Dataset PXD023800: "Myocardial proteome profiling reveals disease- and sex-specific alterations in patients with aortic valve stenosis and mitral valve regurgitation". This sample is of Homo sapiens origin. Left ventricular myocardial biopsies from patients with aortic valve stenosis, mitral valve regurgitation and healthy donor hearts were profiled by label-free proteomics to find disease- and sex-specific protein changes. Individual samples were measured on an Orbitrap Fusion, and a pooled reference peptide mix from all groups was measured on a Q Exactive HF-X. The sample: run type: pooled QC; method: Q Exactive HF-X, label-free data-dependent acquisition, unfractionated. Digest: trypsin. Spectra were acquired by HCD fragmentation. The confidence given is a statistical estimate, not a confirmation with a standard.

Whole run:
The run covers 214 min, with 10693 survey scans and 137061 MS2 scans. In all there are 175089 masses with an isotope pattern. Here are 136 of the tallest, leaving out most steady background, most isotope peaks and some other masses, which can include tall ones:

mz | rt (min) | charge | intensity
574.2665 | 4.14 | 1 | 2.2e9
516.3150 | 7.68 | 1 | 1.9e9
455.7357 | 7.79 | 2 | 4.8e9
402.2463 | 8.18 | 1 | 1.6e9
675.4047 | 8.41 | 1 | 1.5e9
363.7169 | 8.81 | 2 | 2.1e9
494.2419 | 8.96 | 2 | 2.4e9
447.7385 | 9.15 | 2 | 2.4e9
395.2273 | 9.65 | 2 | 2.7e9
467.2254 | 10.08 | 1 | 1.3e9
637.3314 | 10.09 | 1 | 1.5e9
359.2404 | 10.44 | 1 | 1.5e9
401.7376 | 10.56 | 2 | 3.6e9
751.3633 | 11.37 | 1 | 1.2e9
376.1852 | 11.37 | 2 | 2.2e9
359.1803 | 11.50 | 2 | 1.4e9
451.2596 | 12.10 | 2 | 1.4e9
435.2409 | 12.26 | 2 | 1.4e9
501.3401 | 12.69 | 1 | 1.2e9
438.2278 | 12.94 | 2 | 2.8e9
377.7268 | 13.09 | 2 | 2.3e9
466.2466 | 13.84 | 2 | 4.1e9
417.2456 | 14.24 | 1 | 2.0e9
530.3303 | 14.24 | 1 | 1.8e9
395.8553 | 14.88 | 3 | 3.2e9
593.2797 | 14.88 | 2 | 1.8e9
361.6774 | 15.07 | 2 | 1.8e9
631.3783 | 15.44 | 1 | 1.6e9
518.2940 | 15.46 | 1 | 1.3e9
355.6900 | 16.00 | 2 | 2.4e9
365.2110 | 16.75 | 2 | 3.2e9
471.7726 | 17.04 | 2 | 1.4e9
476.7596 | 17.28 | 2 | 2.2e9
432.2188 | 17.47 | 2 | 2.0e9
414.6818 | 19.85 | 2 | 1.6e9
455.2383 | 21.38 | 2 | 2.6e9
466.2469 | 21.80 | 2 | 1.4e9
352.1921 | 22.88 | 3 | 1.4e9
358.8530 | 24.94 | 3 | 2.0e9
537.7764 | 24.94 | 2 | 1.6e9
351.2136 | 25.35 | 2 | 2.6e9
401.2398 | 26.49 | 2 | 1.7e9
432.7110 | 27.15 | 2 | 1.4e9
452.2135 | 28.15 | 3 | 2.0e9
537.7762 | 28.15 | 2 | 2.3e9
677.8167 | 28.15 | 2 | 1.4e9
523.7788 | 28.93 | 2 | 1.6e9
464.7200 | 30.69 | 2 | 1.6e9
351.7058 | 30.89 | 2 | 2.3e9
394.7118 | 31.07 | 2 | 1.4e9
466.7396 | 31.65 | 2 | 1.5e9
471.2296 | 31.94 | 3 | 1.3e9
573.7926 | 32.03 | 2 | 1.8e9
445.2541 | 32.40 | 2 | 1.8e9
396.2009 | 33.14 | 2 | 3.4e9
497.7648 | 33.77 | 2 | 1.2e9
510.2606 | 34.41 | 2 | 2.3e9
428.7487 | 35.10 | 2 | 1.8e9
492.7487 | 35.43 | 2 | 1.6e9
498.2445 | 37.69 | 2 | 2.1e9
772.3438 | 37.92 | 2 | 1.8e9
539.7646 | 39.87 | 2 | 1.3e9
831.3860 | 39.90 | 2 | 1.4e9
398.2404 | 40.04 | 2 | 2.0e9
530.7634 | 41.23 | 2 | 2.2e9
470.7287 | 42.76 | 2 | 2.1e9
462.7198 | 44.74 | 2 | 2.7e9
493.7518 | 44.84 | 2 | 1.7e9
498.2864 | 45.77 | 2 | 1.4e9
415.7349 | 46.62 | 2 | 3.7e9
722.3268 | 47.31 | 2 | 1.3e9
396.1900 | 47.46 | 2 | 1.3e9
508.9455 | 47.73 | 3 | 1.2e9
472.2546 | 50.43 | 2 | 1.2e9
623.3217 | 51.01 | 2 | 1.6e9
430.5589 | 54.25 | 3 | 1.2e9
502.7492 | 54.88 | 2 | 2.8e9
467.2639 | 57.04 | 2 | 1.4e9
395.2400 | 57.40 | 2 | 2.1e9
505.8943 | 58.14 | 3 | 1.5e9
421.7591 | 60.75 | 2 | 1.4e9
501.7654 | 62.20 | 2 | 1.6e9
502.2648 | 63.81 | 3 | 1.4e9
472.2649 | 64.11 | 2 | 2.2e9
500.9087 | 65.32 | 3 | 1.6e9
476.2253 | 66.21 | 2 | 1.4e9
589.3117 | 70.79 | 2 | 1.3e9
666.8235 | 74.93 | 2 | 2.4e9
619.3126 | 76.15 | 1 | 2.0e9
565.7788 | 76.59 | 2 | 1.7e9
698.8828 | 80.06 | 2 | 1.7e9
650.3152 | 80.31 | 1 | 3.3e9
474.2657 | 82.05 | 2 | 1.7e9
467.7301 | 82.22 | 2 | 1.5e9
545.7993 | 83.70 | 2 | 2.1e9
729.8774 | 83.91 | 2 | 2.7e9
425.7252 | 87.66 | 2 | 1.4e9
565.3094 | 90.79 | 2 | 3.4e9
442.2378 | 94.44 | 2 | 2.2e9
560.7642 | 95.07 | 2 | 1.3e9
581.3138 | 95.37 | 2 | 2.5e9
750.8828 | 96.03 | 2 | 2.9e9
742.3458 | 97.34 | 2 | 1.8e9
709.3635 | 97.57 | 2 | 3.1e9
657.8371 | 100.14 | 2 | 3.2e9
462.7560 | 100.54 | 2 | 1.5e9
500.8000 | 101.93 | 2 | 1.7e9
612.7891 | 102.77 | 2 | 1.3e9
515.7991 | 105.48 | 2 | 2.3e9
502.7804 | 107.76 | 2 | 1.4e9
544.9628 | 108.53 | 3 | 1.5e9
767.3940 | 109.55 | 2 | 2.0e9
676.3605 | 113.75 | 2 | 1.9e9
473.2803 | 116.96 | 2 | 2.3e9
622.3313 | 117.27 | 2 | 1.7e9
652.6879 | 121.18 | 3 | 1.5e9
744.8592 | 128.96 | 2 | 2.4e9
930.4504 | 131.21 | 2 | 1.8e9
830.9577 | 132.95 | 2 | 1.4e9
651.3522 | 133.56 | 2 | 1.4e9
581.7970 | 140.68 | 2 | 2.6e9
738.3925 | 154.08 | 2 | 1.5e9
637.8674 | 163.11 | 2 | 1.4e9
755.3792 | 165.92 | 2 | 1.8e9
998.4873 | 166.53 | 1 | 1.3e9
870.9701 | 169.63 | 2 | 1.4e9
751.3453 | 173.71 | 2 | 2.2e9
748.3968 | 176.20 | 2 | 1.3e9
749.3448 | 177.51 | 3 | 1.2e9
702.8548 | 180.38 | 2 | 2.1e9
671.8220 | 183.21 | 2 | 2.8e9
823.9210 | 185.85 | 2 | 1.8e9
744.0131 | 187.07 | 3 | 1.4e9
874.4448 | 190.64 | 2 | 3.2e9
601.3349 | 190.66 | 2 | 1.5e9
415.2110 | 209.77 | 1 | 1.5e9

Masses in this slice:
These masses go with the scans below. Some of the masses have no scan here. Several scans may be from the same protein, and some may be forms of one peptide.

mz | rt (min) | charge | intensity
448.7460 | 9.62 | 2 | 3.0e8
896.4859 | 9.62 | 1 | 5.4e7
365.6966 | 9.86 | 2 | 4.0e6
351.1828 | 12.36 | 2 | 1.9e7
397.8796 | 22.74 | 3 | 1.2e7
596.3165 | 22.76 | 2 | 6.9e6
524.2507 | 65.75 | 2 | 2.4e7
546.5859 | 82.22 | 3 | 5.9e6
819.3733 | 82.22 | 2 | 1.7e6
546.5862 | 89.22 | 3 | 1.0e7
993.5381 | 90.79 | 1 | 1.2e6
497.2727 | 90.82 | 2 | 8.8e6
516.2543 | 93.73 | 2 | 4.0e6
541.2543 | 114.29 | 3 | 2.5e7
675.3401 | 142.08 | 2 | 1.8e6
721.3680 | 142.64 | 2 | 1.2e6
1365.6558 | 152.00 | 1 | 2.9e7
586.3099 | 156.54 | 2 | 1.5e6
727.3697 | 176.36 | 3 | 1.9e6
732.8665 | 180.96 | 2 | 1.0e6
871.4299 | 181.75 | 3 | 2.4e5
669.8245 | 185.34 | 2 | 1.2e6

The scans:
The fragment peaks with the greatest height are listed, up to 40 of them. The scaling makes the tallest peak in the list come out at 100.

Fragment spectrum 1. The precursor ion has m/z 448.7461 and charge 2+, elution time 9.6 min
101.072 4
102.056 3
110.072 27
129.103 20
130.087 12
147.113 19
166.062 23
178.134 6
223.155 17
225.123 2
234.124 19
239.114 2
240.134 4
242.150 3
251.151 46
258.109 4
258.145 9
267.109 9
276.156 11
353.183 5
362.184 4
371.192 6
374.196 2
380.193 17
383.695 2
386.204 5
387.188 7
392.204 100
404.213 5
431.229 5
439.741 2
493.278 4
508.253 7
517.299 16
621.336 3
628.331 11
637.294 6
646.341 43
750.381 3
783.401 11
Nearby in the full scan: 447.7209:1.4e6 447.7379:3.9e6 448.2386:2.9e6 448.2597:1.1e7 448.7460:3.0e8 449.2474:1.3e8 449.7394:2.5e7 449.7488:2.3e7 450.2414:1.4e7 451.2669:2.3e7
Peptide candidates:
#1 LHELQEK: fairly high
Explained peaks:
| m/z | ion |
|---|---|
| 392.204 | y6++ |
| 251.151 | b2 |
| 646.341 | y5 |
| 110.072 | H immonium |
| 129.103 | y1-H2O |
| 147.113 | y1 |
| 223.155 | a2 |
| 380.193 | b3 |
| 517.299 | y4 |
| 130.087 | y1-NH3 |
| 628.331 | y5-H2O |
| 783.401 | y6 |
| 276.156 | y2 |
| 267.109 | internal HE |
| 258.145 | y2-H2O |
| 387.188 | y3-NH3 |
| 508.253 | internal HELQ |
| 371.192 | internal ELQ |
| 353.183 | internal ELQ-H2O |
| 386.204 | y3-H2O |
| 404.213 | y3 |
| 362.184 | b3-H2O |
| 101.072 | Q immonium |
| 493.278 | b4 |
| 258.109 | internal QE |
| 102.056 | E immonium |
| 621.336 | b5 |
| 750.381 | b6 |
| 242.150 | internal LQ |
| 383.695 | y6-NH3++ |
| 439.741 | p-H2O++ |
| 239.114 | internal HE-CO |

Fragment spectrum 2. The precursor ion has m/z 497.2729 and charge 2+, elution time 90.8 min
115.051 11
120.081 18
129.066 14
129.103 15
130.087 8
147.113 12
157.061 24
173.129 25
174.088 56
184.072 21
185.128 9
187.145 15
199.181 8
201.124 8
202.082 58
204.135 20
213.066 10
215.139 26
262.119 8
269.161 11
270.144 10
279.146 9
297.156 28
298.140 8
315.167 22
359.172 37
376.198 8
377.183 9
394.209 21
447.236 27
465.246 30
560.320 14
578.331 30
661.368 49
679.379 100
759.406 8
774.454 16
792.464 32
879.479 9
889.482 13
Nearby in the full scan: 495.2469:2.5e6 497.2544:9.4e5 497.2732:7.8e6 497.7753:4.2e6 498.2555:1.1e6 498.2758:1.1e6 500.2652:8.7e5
Peptide candidates:
#1 NSLTLQW[+3.9949]K: fairly high
Source protein: Fibronectin type-III domain-containing protein 3A (FNDC3A, Q9Y2H6)
Explained peaks:
| m/z | ion |
|---|---|
| 679.379 | y5 |
| 202.082 | b2 |
| 174.088 | a2 |
| 661.368 | y5-H2O |
| 792.464 | y6 |
| 465.246 | y3 |
| 578.331 | y4 |
| 297.156 | b3-H2O |
| 447.236 | y3-H2O |
| 215.139 | internal LT |
| 173.129 | internal SL-CO |
| 315.167 | b3 |
| 184.072 | b2-H2O |
| 774.454 | y6-H2O |
| 187.145 | internal LT-CO |
| 129.103 | y1-H2O |
| 560.320 | y4-H2O |
| 147.113 | y1 |
| 298.140 | b3-NH3 |
| 201.124 | internal SL |
| 130.087 | y1-NH3 |

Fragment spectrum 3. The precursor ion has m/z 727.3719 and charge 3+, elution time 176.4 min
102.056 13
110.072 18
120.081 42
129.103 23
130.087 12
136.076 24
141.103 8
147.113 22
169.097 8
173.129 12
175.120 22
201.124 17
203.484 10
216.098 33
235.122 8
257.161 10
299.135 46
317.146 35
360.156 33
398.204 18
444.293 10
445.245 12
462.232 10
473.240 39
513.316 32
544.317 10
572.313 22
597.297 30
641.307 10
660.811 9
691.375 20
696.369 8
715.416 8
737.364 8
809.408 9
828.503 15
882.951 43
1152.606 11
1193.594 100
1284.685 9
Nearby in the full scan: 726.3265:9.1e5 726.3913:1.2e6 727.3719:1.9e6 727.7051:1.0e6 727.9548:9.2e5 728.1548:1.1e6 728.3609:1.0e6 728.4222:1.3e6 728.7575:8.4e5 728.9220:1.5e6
Peptide candidates:
#1 TNTVPFDLVPHEDGVDVAVR: fairly high
Source protein: Mitochondrial ubiquitin ligase activator of NFKB 1 (MUL1, Q969V5)
Explained peaks:
| m/z | ion |
|---|---|
| 1193.594 | y11 |
| 299.135 | b3-H2O |
| 882.951 | y16++ |
| 120.081 | F immonium |
| 473.240 | internal PFDL |
| 317.146 | b3 |
| 216.098 | b2 |
| 360.156 | internal PFD |
| 597.297 | y11++ |
| 572.313 | internal PFDLV |
| 175.120 | y1 |
| 398.204 | b4-H2O |
| 110.072 | H immonium |
| 201.124 | internal TV |
| 102.056 | E immonium |
| 173.129 | internal TV-CO |
| 445.245 | internal TVPF |
| 444.293 | y4 |
| 257.161 | y2-NH3 |
| 715.416 | y7 |

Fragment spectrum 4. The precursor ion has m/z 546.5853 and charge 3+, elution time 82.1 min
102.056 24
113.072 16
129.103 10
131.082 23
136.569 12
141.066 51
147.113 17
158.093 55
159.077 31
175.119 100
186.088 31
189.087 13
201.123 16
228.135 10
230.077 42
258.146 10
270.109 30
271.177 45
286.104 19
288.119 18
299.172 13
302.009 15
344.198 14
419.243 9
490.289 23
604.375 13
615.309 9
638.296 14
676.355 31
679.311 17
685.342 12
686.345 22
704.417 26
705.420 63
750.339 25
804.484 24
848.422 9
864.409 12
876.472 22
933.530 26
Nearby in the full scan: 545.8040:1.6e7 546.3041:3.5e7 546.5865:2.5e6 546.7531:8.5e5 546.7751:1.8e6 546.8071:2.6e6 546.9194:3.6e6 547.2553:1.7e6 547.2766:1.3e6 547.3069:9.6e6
Peptide candidates:
#1 NAINTEM[+15.9949]YHEIMR: high
Source protein: Enoyl-CoA delta isomerase 2 (ECI2, O75521)
Explained peaks:
| m/z | ion |
|---|---|
| 175.119 | y1 |
| 158.093 | a2 |
| 271.177 | a3 |
| 186.088 | b2 |
| 102.056 | E immonium |
| 299.172 | b3 |
| 685.342 | y5 |
| 419.243 | y3 |
| 848.422 | y6 |

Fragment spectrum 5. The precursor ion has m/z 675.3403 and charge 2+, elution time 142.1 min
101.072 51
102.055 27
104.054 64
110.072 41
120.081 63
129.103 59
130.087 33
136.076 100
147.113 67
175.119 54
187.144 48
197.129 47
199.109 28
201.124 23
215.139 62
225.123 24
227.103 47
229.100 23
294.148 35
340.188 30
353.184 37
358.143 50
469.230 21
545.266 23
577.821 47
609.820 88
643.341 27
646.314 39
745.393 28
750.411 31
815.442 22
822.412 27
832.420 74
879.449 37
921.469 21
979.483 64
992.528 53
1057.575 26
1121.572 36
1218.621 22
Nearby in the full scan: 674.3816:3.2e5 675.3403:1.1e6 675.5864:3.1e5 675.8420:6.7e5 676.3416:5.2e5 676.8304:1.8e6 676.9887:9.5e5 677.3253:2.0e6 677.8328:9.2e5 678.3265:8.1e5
Peptide candidates:
#1 MPELETLEIM[+15.9949]K: high
Source protein: Pyruvate dehydrogenase phosphatase regulatory subunit, mitochondrial (PDPR, Q8NCN5)
Explained peaks:
| m/z | ion |
|---|---|
| 609.820 | y10++ |
| 147.113 | y1 |
| 104.054 | M immonium |
| 129.103 | y1-H2O |
| 992.528 | y8 |
| 358.143 | b3 |
| 577.821 | y10-CH4SO++ |
| 879.449 | y7 |
| 1121.572 | y9 |
| 294.148 | y2 |
| 130.087 | y1-NH3 |
| 750.411 | y6 |
| 340.188 | internal PEL |
| 643.341 | p-CH4SO++ |
| 102.055 | E immonium |
| 1057.575 | y9-CH4SO |
| 229.100 | b2 |
| 1218.621 | y10 |
| 469.230 | internal PELE |

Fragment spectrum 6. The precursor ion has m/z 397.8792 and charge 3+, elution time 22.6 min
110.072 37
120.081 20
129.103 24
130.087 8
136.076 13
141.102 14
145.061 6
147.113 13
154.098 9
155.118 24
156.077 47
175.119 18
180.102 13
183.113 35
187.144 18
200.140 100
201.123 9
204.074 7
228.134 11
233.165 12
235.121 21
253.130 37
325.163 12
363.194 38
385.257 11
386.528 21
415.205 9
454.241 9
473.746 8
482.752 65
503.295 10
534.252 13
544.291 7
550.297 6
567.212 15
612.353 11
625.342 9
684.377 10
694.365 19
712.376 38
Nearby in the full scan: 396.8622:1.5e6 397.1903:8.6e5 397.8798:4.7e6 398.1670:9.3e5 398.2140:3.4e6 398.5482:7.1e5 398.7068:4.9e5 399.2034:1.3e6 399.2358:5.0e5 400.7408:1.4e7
Peptide candidates:
#1 NIGSNRPLSPH: high
Source protein: Succinate dehydrogenase cytochrome b560 subunit, mitochondrial (SDHC, Q99643)
Explained peaks:
| m/z | ion |
|---|---|
| 200.140 | a2 |
| 482.752 | y9++ |
| 156.077 | y1 |
| 110.072 | H immonium |
| 253.130 | y2 |
| 235.121 | y2-H2O |
| 228.134 | b2 |
| 454.241 | y8++ |
| 415.205 | internal GSNR |
| 473.746 | y9-H2O++ |
| 550.297 | y5 |

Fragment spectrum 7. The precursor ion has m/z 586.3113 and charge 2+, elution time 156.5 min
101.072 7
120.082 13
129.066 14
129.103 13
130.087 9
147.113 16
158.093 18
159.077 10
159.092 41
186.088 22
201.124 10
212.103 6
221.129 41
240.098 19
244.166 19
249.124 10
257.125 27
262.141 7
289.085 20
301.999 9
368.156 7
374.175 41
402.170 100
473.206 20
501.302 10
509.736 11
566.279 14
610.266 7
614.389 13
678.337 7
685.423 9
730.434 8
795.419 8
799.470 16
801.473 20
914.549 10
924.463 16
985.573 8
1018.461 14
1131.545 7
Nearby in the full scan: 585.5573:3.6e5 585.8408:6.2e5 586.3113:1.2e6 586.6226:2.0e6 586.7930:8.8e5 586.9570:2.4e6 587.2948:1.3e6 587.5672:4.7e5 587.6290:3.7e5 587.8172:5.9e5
Peptide candidates:
#1 DAWNALGSLPK: high
Source protein: Enoyl-CoA delta isomerase 2 (ECI2, O75521)
Explained peaks:
| m/z | ion |
|---|---|
| 159.092 | W immonium |
| 244.166 | y2 |
| 147.113 | y1 |
| 799.470 | y8 |
| 129.103 | y1-H2O |
| 614.389 | y6 |
| 501.302 | y5 |
| 159.077 | a2 |
| 685.423 | y7 |
| 130.087 | y1-NH3 |

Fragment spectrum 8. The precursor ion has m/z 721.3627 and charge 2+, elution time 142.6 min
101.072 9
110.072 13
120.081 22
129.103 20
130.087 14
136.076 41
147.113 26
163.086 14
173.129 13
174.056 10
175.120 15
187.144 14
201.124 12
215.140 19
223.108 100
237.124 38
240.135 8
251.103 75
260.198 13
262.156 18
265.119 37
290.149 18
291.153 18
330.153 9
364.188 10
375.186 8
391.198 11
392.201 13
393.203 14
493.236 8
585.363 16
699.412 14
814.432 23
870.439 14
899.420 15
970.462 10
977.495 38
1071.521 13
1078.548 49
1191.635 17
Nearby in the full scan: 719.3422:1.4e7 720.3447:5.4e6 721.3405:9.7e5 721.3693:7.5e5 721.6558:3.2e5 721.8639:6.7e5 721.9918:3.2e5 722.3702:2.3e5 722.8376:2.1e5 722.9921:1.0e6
Peptide candidates:
#1 SYLTYDNPDILK: high
Source protein: Pikachurin (EGFLAM, Q63HQ2)
Explained peaks:
| m/z | ion |
|---|---|
| 223.108 | a2 |
| 251.103 | b2 |
| 1078.548 | y9 |
| 136.076 | Y immonium |
| 977.495 | y8 |
| 237.124 | internal TY-CO |
| 265.119 | internal TY |
| 147.113 | y1 |
| 814.432 | y7 |
| 129.103 | y1-H2O |
| 215.140 | internal LT |
| 1191.635 | y10 |
| 585.363 | y5 |
| 699.412 | y6 |
| 130.087 | y1-NH3 |
| 187.144 | internal LT-CO |
| 260.198 | y2 |
| 364.188 | b3 |

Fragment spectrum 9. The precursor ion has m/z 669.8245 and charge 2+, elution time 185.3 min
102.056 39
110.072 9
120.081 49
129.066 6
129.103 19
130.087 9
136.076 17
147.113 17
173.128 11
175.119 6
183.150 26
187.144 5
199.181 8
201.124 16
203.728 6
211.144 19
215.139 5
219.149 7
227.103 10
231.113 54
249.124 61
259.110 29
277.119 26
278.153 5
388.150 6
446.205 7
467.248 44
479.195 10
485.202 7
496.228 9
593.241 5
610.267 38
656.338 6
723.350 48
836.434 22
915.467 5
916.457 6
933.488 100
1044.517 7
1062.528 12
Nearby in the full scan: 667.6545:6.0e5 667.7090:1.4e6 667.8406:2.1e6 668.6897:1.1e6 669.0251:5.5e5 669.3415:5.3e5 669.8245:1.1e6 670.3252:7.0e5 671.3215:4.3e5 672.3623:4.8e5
Peptide candidates:
#1 EFEPLLNW[+31.9898]MK: fairly high
Source protein: Endoplasmin (HSP90B1, P14625)
Explained peaks:
| m/z | ion |
|---|---|
| 933.488 | y7 |
| 249.124 | a2 |
| 120.081 | F immonium |
| 723.350 | y5 |
| 467.248 | y7++ |
| 102.056 | a1 |
| 610.267 | y4 |
| 259.110 | b2-H2O |
| 183.150 | internal PL-CO |
| 277.119 | b2 |
| 836.434 | y6 |
| 211.144 | internal PL |
| 129.103 | y1-H2O |
| 147.113 | y1 |
| 1062.528 | y8 |
| 479.195 | y3-NH3 |
| 227.103 | internal EP |
| 496.228 | y3 |
| 130.087 | y1-NH3 |
| 1044.517 | y8-H2O |
| 446.205 | internal LNW[+31.9898] |
| 485.202 | b4-H2O |
| 656.338 | internal PLLNW[+31.9898] |
| 916.457 | y7-NH3 |
| 388.150 | b3-H2O |
| 593.241 | y4-NH3 |
| 278.153 | y2 |

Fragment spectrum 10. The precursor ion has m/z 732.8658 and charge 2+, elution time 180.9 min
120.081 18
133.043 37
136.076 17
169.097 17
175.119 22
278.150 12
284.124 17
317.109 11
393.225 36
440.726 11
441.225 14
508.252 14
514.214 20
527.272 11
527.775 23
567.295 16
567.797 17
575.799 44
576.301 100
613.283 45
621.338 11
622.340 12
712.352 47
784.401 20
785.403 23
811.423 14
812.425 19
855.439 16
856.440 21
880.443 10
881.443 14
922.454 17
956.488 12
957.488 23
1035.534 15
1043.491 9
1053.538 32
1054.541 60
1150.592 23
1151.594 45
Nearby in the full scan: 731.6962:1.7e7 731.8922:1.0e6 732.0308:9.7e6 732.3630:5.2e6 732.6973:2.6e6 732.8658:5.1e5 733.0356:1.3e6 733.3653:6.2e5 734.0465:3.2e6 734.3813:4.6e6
Peptide candidates: unknown

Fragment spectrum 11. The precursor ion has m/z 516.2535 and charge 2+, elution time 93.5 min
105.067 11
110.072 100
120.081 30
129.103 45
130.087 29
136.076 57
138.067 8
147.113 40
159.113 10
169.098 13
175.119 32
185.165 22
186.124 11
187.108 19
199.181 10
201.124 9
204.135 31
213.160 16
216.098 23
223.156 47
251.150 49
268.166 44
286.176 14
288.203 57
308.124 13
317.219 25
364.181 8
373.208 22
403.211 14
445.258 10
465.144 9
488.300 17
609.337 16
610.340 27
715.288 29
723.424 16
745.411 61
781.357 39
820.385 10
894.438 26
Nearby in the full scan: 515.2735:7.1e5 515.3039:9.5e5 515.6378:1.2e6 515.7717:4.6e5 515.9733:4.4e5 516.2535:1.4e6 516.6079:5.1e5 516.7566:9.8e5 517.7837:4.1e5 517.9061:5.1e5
Peptide candidates:
#1 HLMW[+31.9898]DLGK: fairly high
Source protein: Succinate dehydrogenase cytochrome b560 subunit, mitochondrial (SDHC, Q99643)
Explained peaks:
| m/z | ion |
|---|---|
| 110.072 | H immonium |
| 251.150 | b2 |
| 223.156 | a2 |
| 129.103 | y1-H2O |
| 147.113 | y1 |
| 781.357 | y6 |
| 204.135 | y2 |
| 715.288 | b5 |
| 130.087 | y1-NH3 |
| 894.438 | y7 |
| 317.219 | y3 |
| 187.108 | y2-NH3 |
| 186.124 | y2-H2O |
| 465.144 | internal MW[+31.9898]D |
| 364.181 | b3-H2O |

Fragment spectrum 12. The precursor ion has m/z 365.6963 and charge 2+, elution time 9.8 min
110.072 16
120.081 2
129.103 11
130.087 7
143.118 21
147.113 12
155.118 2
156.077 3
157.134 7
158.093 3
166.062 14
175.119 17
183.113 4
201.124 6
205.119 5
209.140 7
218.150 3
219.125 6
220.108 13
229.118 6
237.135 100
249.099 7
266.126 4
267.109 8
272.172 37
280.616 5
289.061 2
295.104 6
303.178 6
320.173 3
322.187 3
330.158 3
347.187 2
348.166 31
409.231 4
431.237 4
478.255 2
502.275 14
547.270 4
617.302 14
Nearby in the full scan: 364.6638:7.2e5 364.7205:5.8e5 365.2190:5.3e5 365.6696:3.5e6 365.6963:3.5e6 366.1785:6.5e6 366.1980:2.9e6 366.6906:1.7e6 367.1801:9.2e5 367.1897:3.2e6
Peptide candidates:
#1 LDAQGAR: high
Source protein: Pyruvate dehydrogenase phosphatase regulatory subunit, mitochondrial (PDPR, Q8NCN5)
Explained peaks:
| m/z | ion |
|---|---|
| 175.119 | y1 |
| 502.275 | y5 |
| 617.302 | y6 |
| 201.124 | a2 |
| 303.178 | y3 |
| 229.118 | b2 |
| 431.237 | y4 |
| 158.093 | y1-NH3 |

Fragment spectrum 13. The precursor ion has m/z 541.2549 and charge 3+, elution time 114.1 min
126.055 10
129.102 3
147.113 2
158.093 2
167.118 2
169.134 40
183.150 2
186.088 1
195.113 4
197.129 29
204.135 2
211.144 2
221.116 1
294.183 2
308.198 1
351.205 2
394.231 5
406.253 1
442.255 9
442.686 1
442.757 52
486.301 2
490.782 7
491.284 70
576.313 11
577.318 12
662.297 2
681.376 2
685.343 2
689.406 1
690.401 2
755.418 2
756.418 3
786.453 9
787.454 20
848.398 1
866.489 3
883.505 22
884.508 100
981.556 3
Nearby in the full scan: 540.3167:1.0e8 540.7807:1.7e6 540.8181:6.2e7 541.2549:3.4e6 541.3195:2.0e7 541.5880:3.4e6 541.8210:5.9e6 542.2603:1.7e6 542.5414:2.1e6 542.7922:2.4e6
Peptide candidates:
#1 NAINTEMYHEIMR: fairly high
Source protein: Enoyl-CoA delta isomerase 2 (ECI2, O75521)
Explained peaks:
| m/z | ion |
|---|---|
| 158.093 | a2 |
| 662.297 | y10++ |
| 685.343 | y5 |
| 186.088 | b2 |
| 848.398 | y6 |
Another precursor seems to contribute: VPPPLPQFGK [z=2] - y1 147.113, b2 197.129, y2 204.135, b3 294.183, y3 351.205, y5 576.313, y7 786.453, y8 883.505

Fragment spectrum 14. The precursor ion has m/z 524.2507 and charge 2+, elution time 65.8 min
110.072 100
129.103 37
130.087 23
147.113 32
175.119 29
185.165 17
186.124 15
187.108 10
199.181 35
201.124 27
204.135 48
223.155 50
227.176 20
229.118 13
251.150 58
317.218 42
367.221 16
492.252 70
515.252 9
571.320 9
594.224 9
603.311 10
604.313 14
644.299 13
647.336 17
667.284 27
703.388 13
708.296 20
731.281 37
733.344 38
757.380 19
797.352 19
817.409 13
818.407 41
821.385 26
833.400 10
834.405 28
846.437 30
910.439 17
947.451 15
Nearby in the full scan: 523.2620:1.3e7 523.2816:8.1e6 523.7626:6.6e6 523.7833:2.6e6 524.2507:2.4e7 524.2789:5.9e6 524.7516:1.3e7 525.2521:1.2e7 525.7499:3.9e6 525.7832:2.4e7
Compared with scan 11, the neutral mass is about 15.99 Da heavier. The peaks in common include scan 11's b2, y1, y2 and y3. Moved by the same mass: scan 11's b5 to 731.281, y6 to 797.352, y7 to 910.439.
Peptide candidates:
#1 HLM[+15.9949]W[+31.9898]DLGK: fairly high
Source protein: Succinate dehydrogenase cytochrome b560 subunit, mitochondrial (SDHC, Q99643)
Explained peaks:
| m/z | ion |
|---|---|
| 110.072 | H immonium |
| 492.252 | p-CH4SO++ |
| 251.150 | b2 |
| 223.155 | a2 |
| 204.135 | y2 |
| 317.218 | y3 |
| 731.281 | b5 |
| 129.103 | y1-H2O |
| 147.113 | y1 |
| 846.437 | y7-CH4SO |
| 667.284 | b5-CH4SO |
| 201.124 | internal DL-CO |
| 130.087 | y1-NH3 |
| 797.352 | y6 |
| 910.439 | y7 |
| 186.124 | y2-H2O |
| 229.118 | internal DL |
| 187.108 | y2-NH3 |
| 594.224 | internal LM[+15.9949]W[+31.9898]D |

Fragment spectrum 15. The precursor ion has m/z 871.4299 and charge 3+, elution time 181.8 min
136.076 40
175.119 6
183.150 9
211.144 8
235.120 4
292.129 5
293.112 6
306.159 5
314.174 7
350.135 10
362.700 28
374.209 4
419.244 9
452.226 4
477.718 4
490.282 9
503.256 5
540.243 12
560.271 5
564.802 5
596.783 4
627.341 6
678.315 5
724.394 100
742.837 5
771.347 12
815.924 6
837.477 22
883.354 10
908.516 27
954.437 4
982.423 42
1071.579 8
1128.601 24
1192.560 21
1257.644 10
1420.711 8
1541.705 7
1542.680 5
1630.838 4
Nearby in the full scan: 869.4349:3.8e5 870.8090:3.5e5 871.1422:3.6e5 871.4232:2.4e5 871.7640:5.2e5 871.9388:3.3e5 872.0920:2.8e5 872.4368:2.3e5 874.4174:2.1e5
Peptide candidates:
#1 LVERLGAGQFGEVWMGYYNGHTK: low
Source protein: Tyrosine-protein kinase Lck (LCK, P06239), if the peptide is right
Explained peaks:
| m/z | ion |
|---|---|
| 136.076 | Y immonium |
| 1128.601 | b11 |
| 771.347 | y13++ |
| 1257.644 | b12 |
| 1071.579 | b10 |
| 1541.705 | y13 |
| 742.837 | y12++ |
| 678.315 | y11++ |
| 564.802 | b11++ |

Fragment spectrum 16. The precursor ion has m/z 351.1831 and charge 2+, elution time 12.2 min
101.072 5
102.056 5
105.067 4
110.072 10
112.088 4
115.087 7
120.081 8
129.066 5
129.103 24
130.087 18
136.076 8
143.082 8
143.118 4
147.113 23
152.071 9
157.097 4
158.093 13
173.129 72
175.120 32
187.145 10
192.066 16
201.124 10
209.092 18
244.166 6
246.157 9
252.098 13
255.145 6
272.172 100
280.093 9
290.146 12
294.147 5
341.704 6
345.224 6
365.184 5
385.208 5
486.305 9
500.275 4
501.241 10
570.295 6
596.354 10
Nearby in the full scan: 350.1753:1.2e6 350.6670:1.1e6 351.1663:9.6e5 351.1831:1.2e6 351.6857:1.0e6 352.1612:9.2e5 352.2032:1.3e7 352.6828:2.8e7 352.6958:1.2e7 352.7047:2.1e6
Peptide candidates:
#1 TSPGSPR: very low
Source protein: Coiled-coil domain-containing protein 86 (CCDC86, Q9H6F5) (or a close relative), if the peptide is right
Explained peaks:
| m/z | ion |
|---|---|
| 272.172 | y2 |
| 175.120 | y1 |
| 158.093 | y1-NH3 |
| 255.145 | y2-NH3 |
| 112.088 | R-NH3 immonium |

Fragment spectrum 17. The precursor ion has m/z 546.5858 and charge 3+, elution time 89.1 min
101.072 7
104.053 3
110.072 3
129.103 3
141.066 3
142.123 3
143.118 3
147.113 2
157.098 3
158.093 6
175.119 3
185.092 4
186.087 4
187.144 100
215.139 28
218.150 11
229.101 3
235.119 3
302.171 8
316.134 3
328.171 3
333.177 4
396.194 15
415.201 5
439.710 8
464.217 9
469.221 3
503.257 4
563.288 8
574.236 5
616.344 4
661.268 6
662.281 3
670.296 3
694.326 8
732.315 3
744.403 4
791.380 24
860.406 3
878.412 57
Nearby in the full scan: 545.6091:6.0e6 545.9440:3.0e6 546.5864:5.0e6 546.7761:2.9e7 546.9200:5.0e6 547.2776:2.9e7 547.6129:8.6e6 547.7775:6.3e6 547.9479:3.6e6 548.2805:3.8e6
Peptide candidates:
#1 NAINTEM[+15.9949]YHEIMR: low
#2 NAINTEMYHEIM[+15.9949]R: very low
Source protein: Enoyl-CoA delta isomerase 2 (ECI2, O75521)
Explained peaks (first sequence):
| m/z | ion |
|---|---|
| 396.194 | b4-NH3 |
| 158.093 | a2 |
| 186.087 | b2 |
| 104.053 | M immonium |
| 732.315 | b12++ |
| 175.119 | y1 |
| 110.072 | H immonium |
| 670.296 | y10++ |
Another precursor seems to contribute: TISPMVMDAK [z=2] - y1 147.113, b2 215.139, y2 218.150, b3 302.171, y3 333.177, y4 464.217, y5 563.288, y6 694.326, y7 791.380, y8 878.412

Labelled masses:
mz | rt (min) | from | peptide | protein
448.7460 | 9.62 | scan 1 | LHELQEK | -
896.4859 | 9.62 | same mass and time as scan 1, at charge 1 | LHELQEK | -
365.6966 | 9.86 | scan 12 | LDAQGAR | PDPR
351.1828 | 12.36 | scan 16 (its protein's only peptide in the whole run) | TSPGSPR (only a guess) | CCDC86 (or a close relative), if the peptide is right (rests on one peptide)
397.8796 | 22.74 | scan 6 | NIGSNRPLSPH | SDHC
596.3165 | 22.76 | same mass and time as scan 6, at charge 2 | NIGSNRPLSPH | SDHC
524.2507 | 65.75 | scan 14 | HLM[+15.9949]W[+31.9898]DLGK | SDHC
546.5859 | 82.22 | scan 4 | NAINTEM[+15.9949]YHEIMR | ECI2
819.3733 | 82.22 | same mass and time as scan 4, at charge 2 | NAINTEM[+15.9949]YHEIMR | ECI2
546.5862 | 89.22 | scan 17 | NAINTEM[+15.9949]YHEIMR (site uncertain) | ECI2
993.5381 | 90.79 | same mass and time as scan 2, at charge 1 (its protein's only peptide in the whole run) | NSLTLQW[+3.9949]K | FNDC3A (rests on one peptide)
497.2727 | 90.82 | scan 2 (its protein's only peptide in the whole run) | NSLTLQW[+3.9949]K | FNDC3A (rests on one peptide)
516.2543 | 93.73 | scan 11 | HLMW[+31.9898]DLGK | SDHC
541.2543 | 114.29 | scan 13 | NAINTEMYHEIMR | ECI2
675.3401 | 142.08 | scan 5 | MPELETLEIM[+15.9949]K | PDPR
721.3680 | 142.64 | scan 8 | SYLTYDNPDILK | EGFLAM
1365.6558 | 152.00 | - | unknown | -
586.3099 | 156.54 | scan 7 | DAWNALGSLPK | ECI2
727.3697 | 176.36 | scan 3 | TNTVPFDLVPHEDGVDVAVR | MUL1
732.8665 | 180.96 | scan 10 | unknown | -
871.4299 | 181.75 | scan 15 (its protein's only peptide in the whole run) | LVERLGAGQFGEVWMGYYNGHTK (uncertain) | LCK, if the peptide is right (rests on one peptide)
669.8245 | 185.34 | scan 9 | EFEPLLNW[+31.9898]MK | HSP90B1

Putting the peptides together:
- Scans 4, 7, 13 and 17: 2 peptides of Enoyl-CoA delta isomerase 2 (ECI2, O75521). These scans cover residues 94-104 and 162-174 of its 394 residues.
- Scans 5 and 12: 2 peptides of Pyruvate dehydrogenase phosphatase regulatory subunit, mitochondrial (PDPR, Q8NCN5). These scans cover residues 343-353 and 466-472 of its 879 residues.
- Scans 6, 11 and 14: 2 peptides of Succinate dehydrogenase cytochrome b560 subunit, mitochondrial (SDHC, Q99643). These scans cover residues 45-55 and 134-141 of its 169 residues.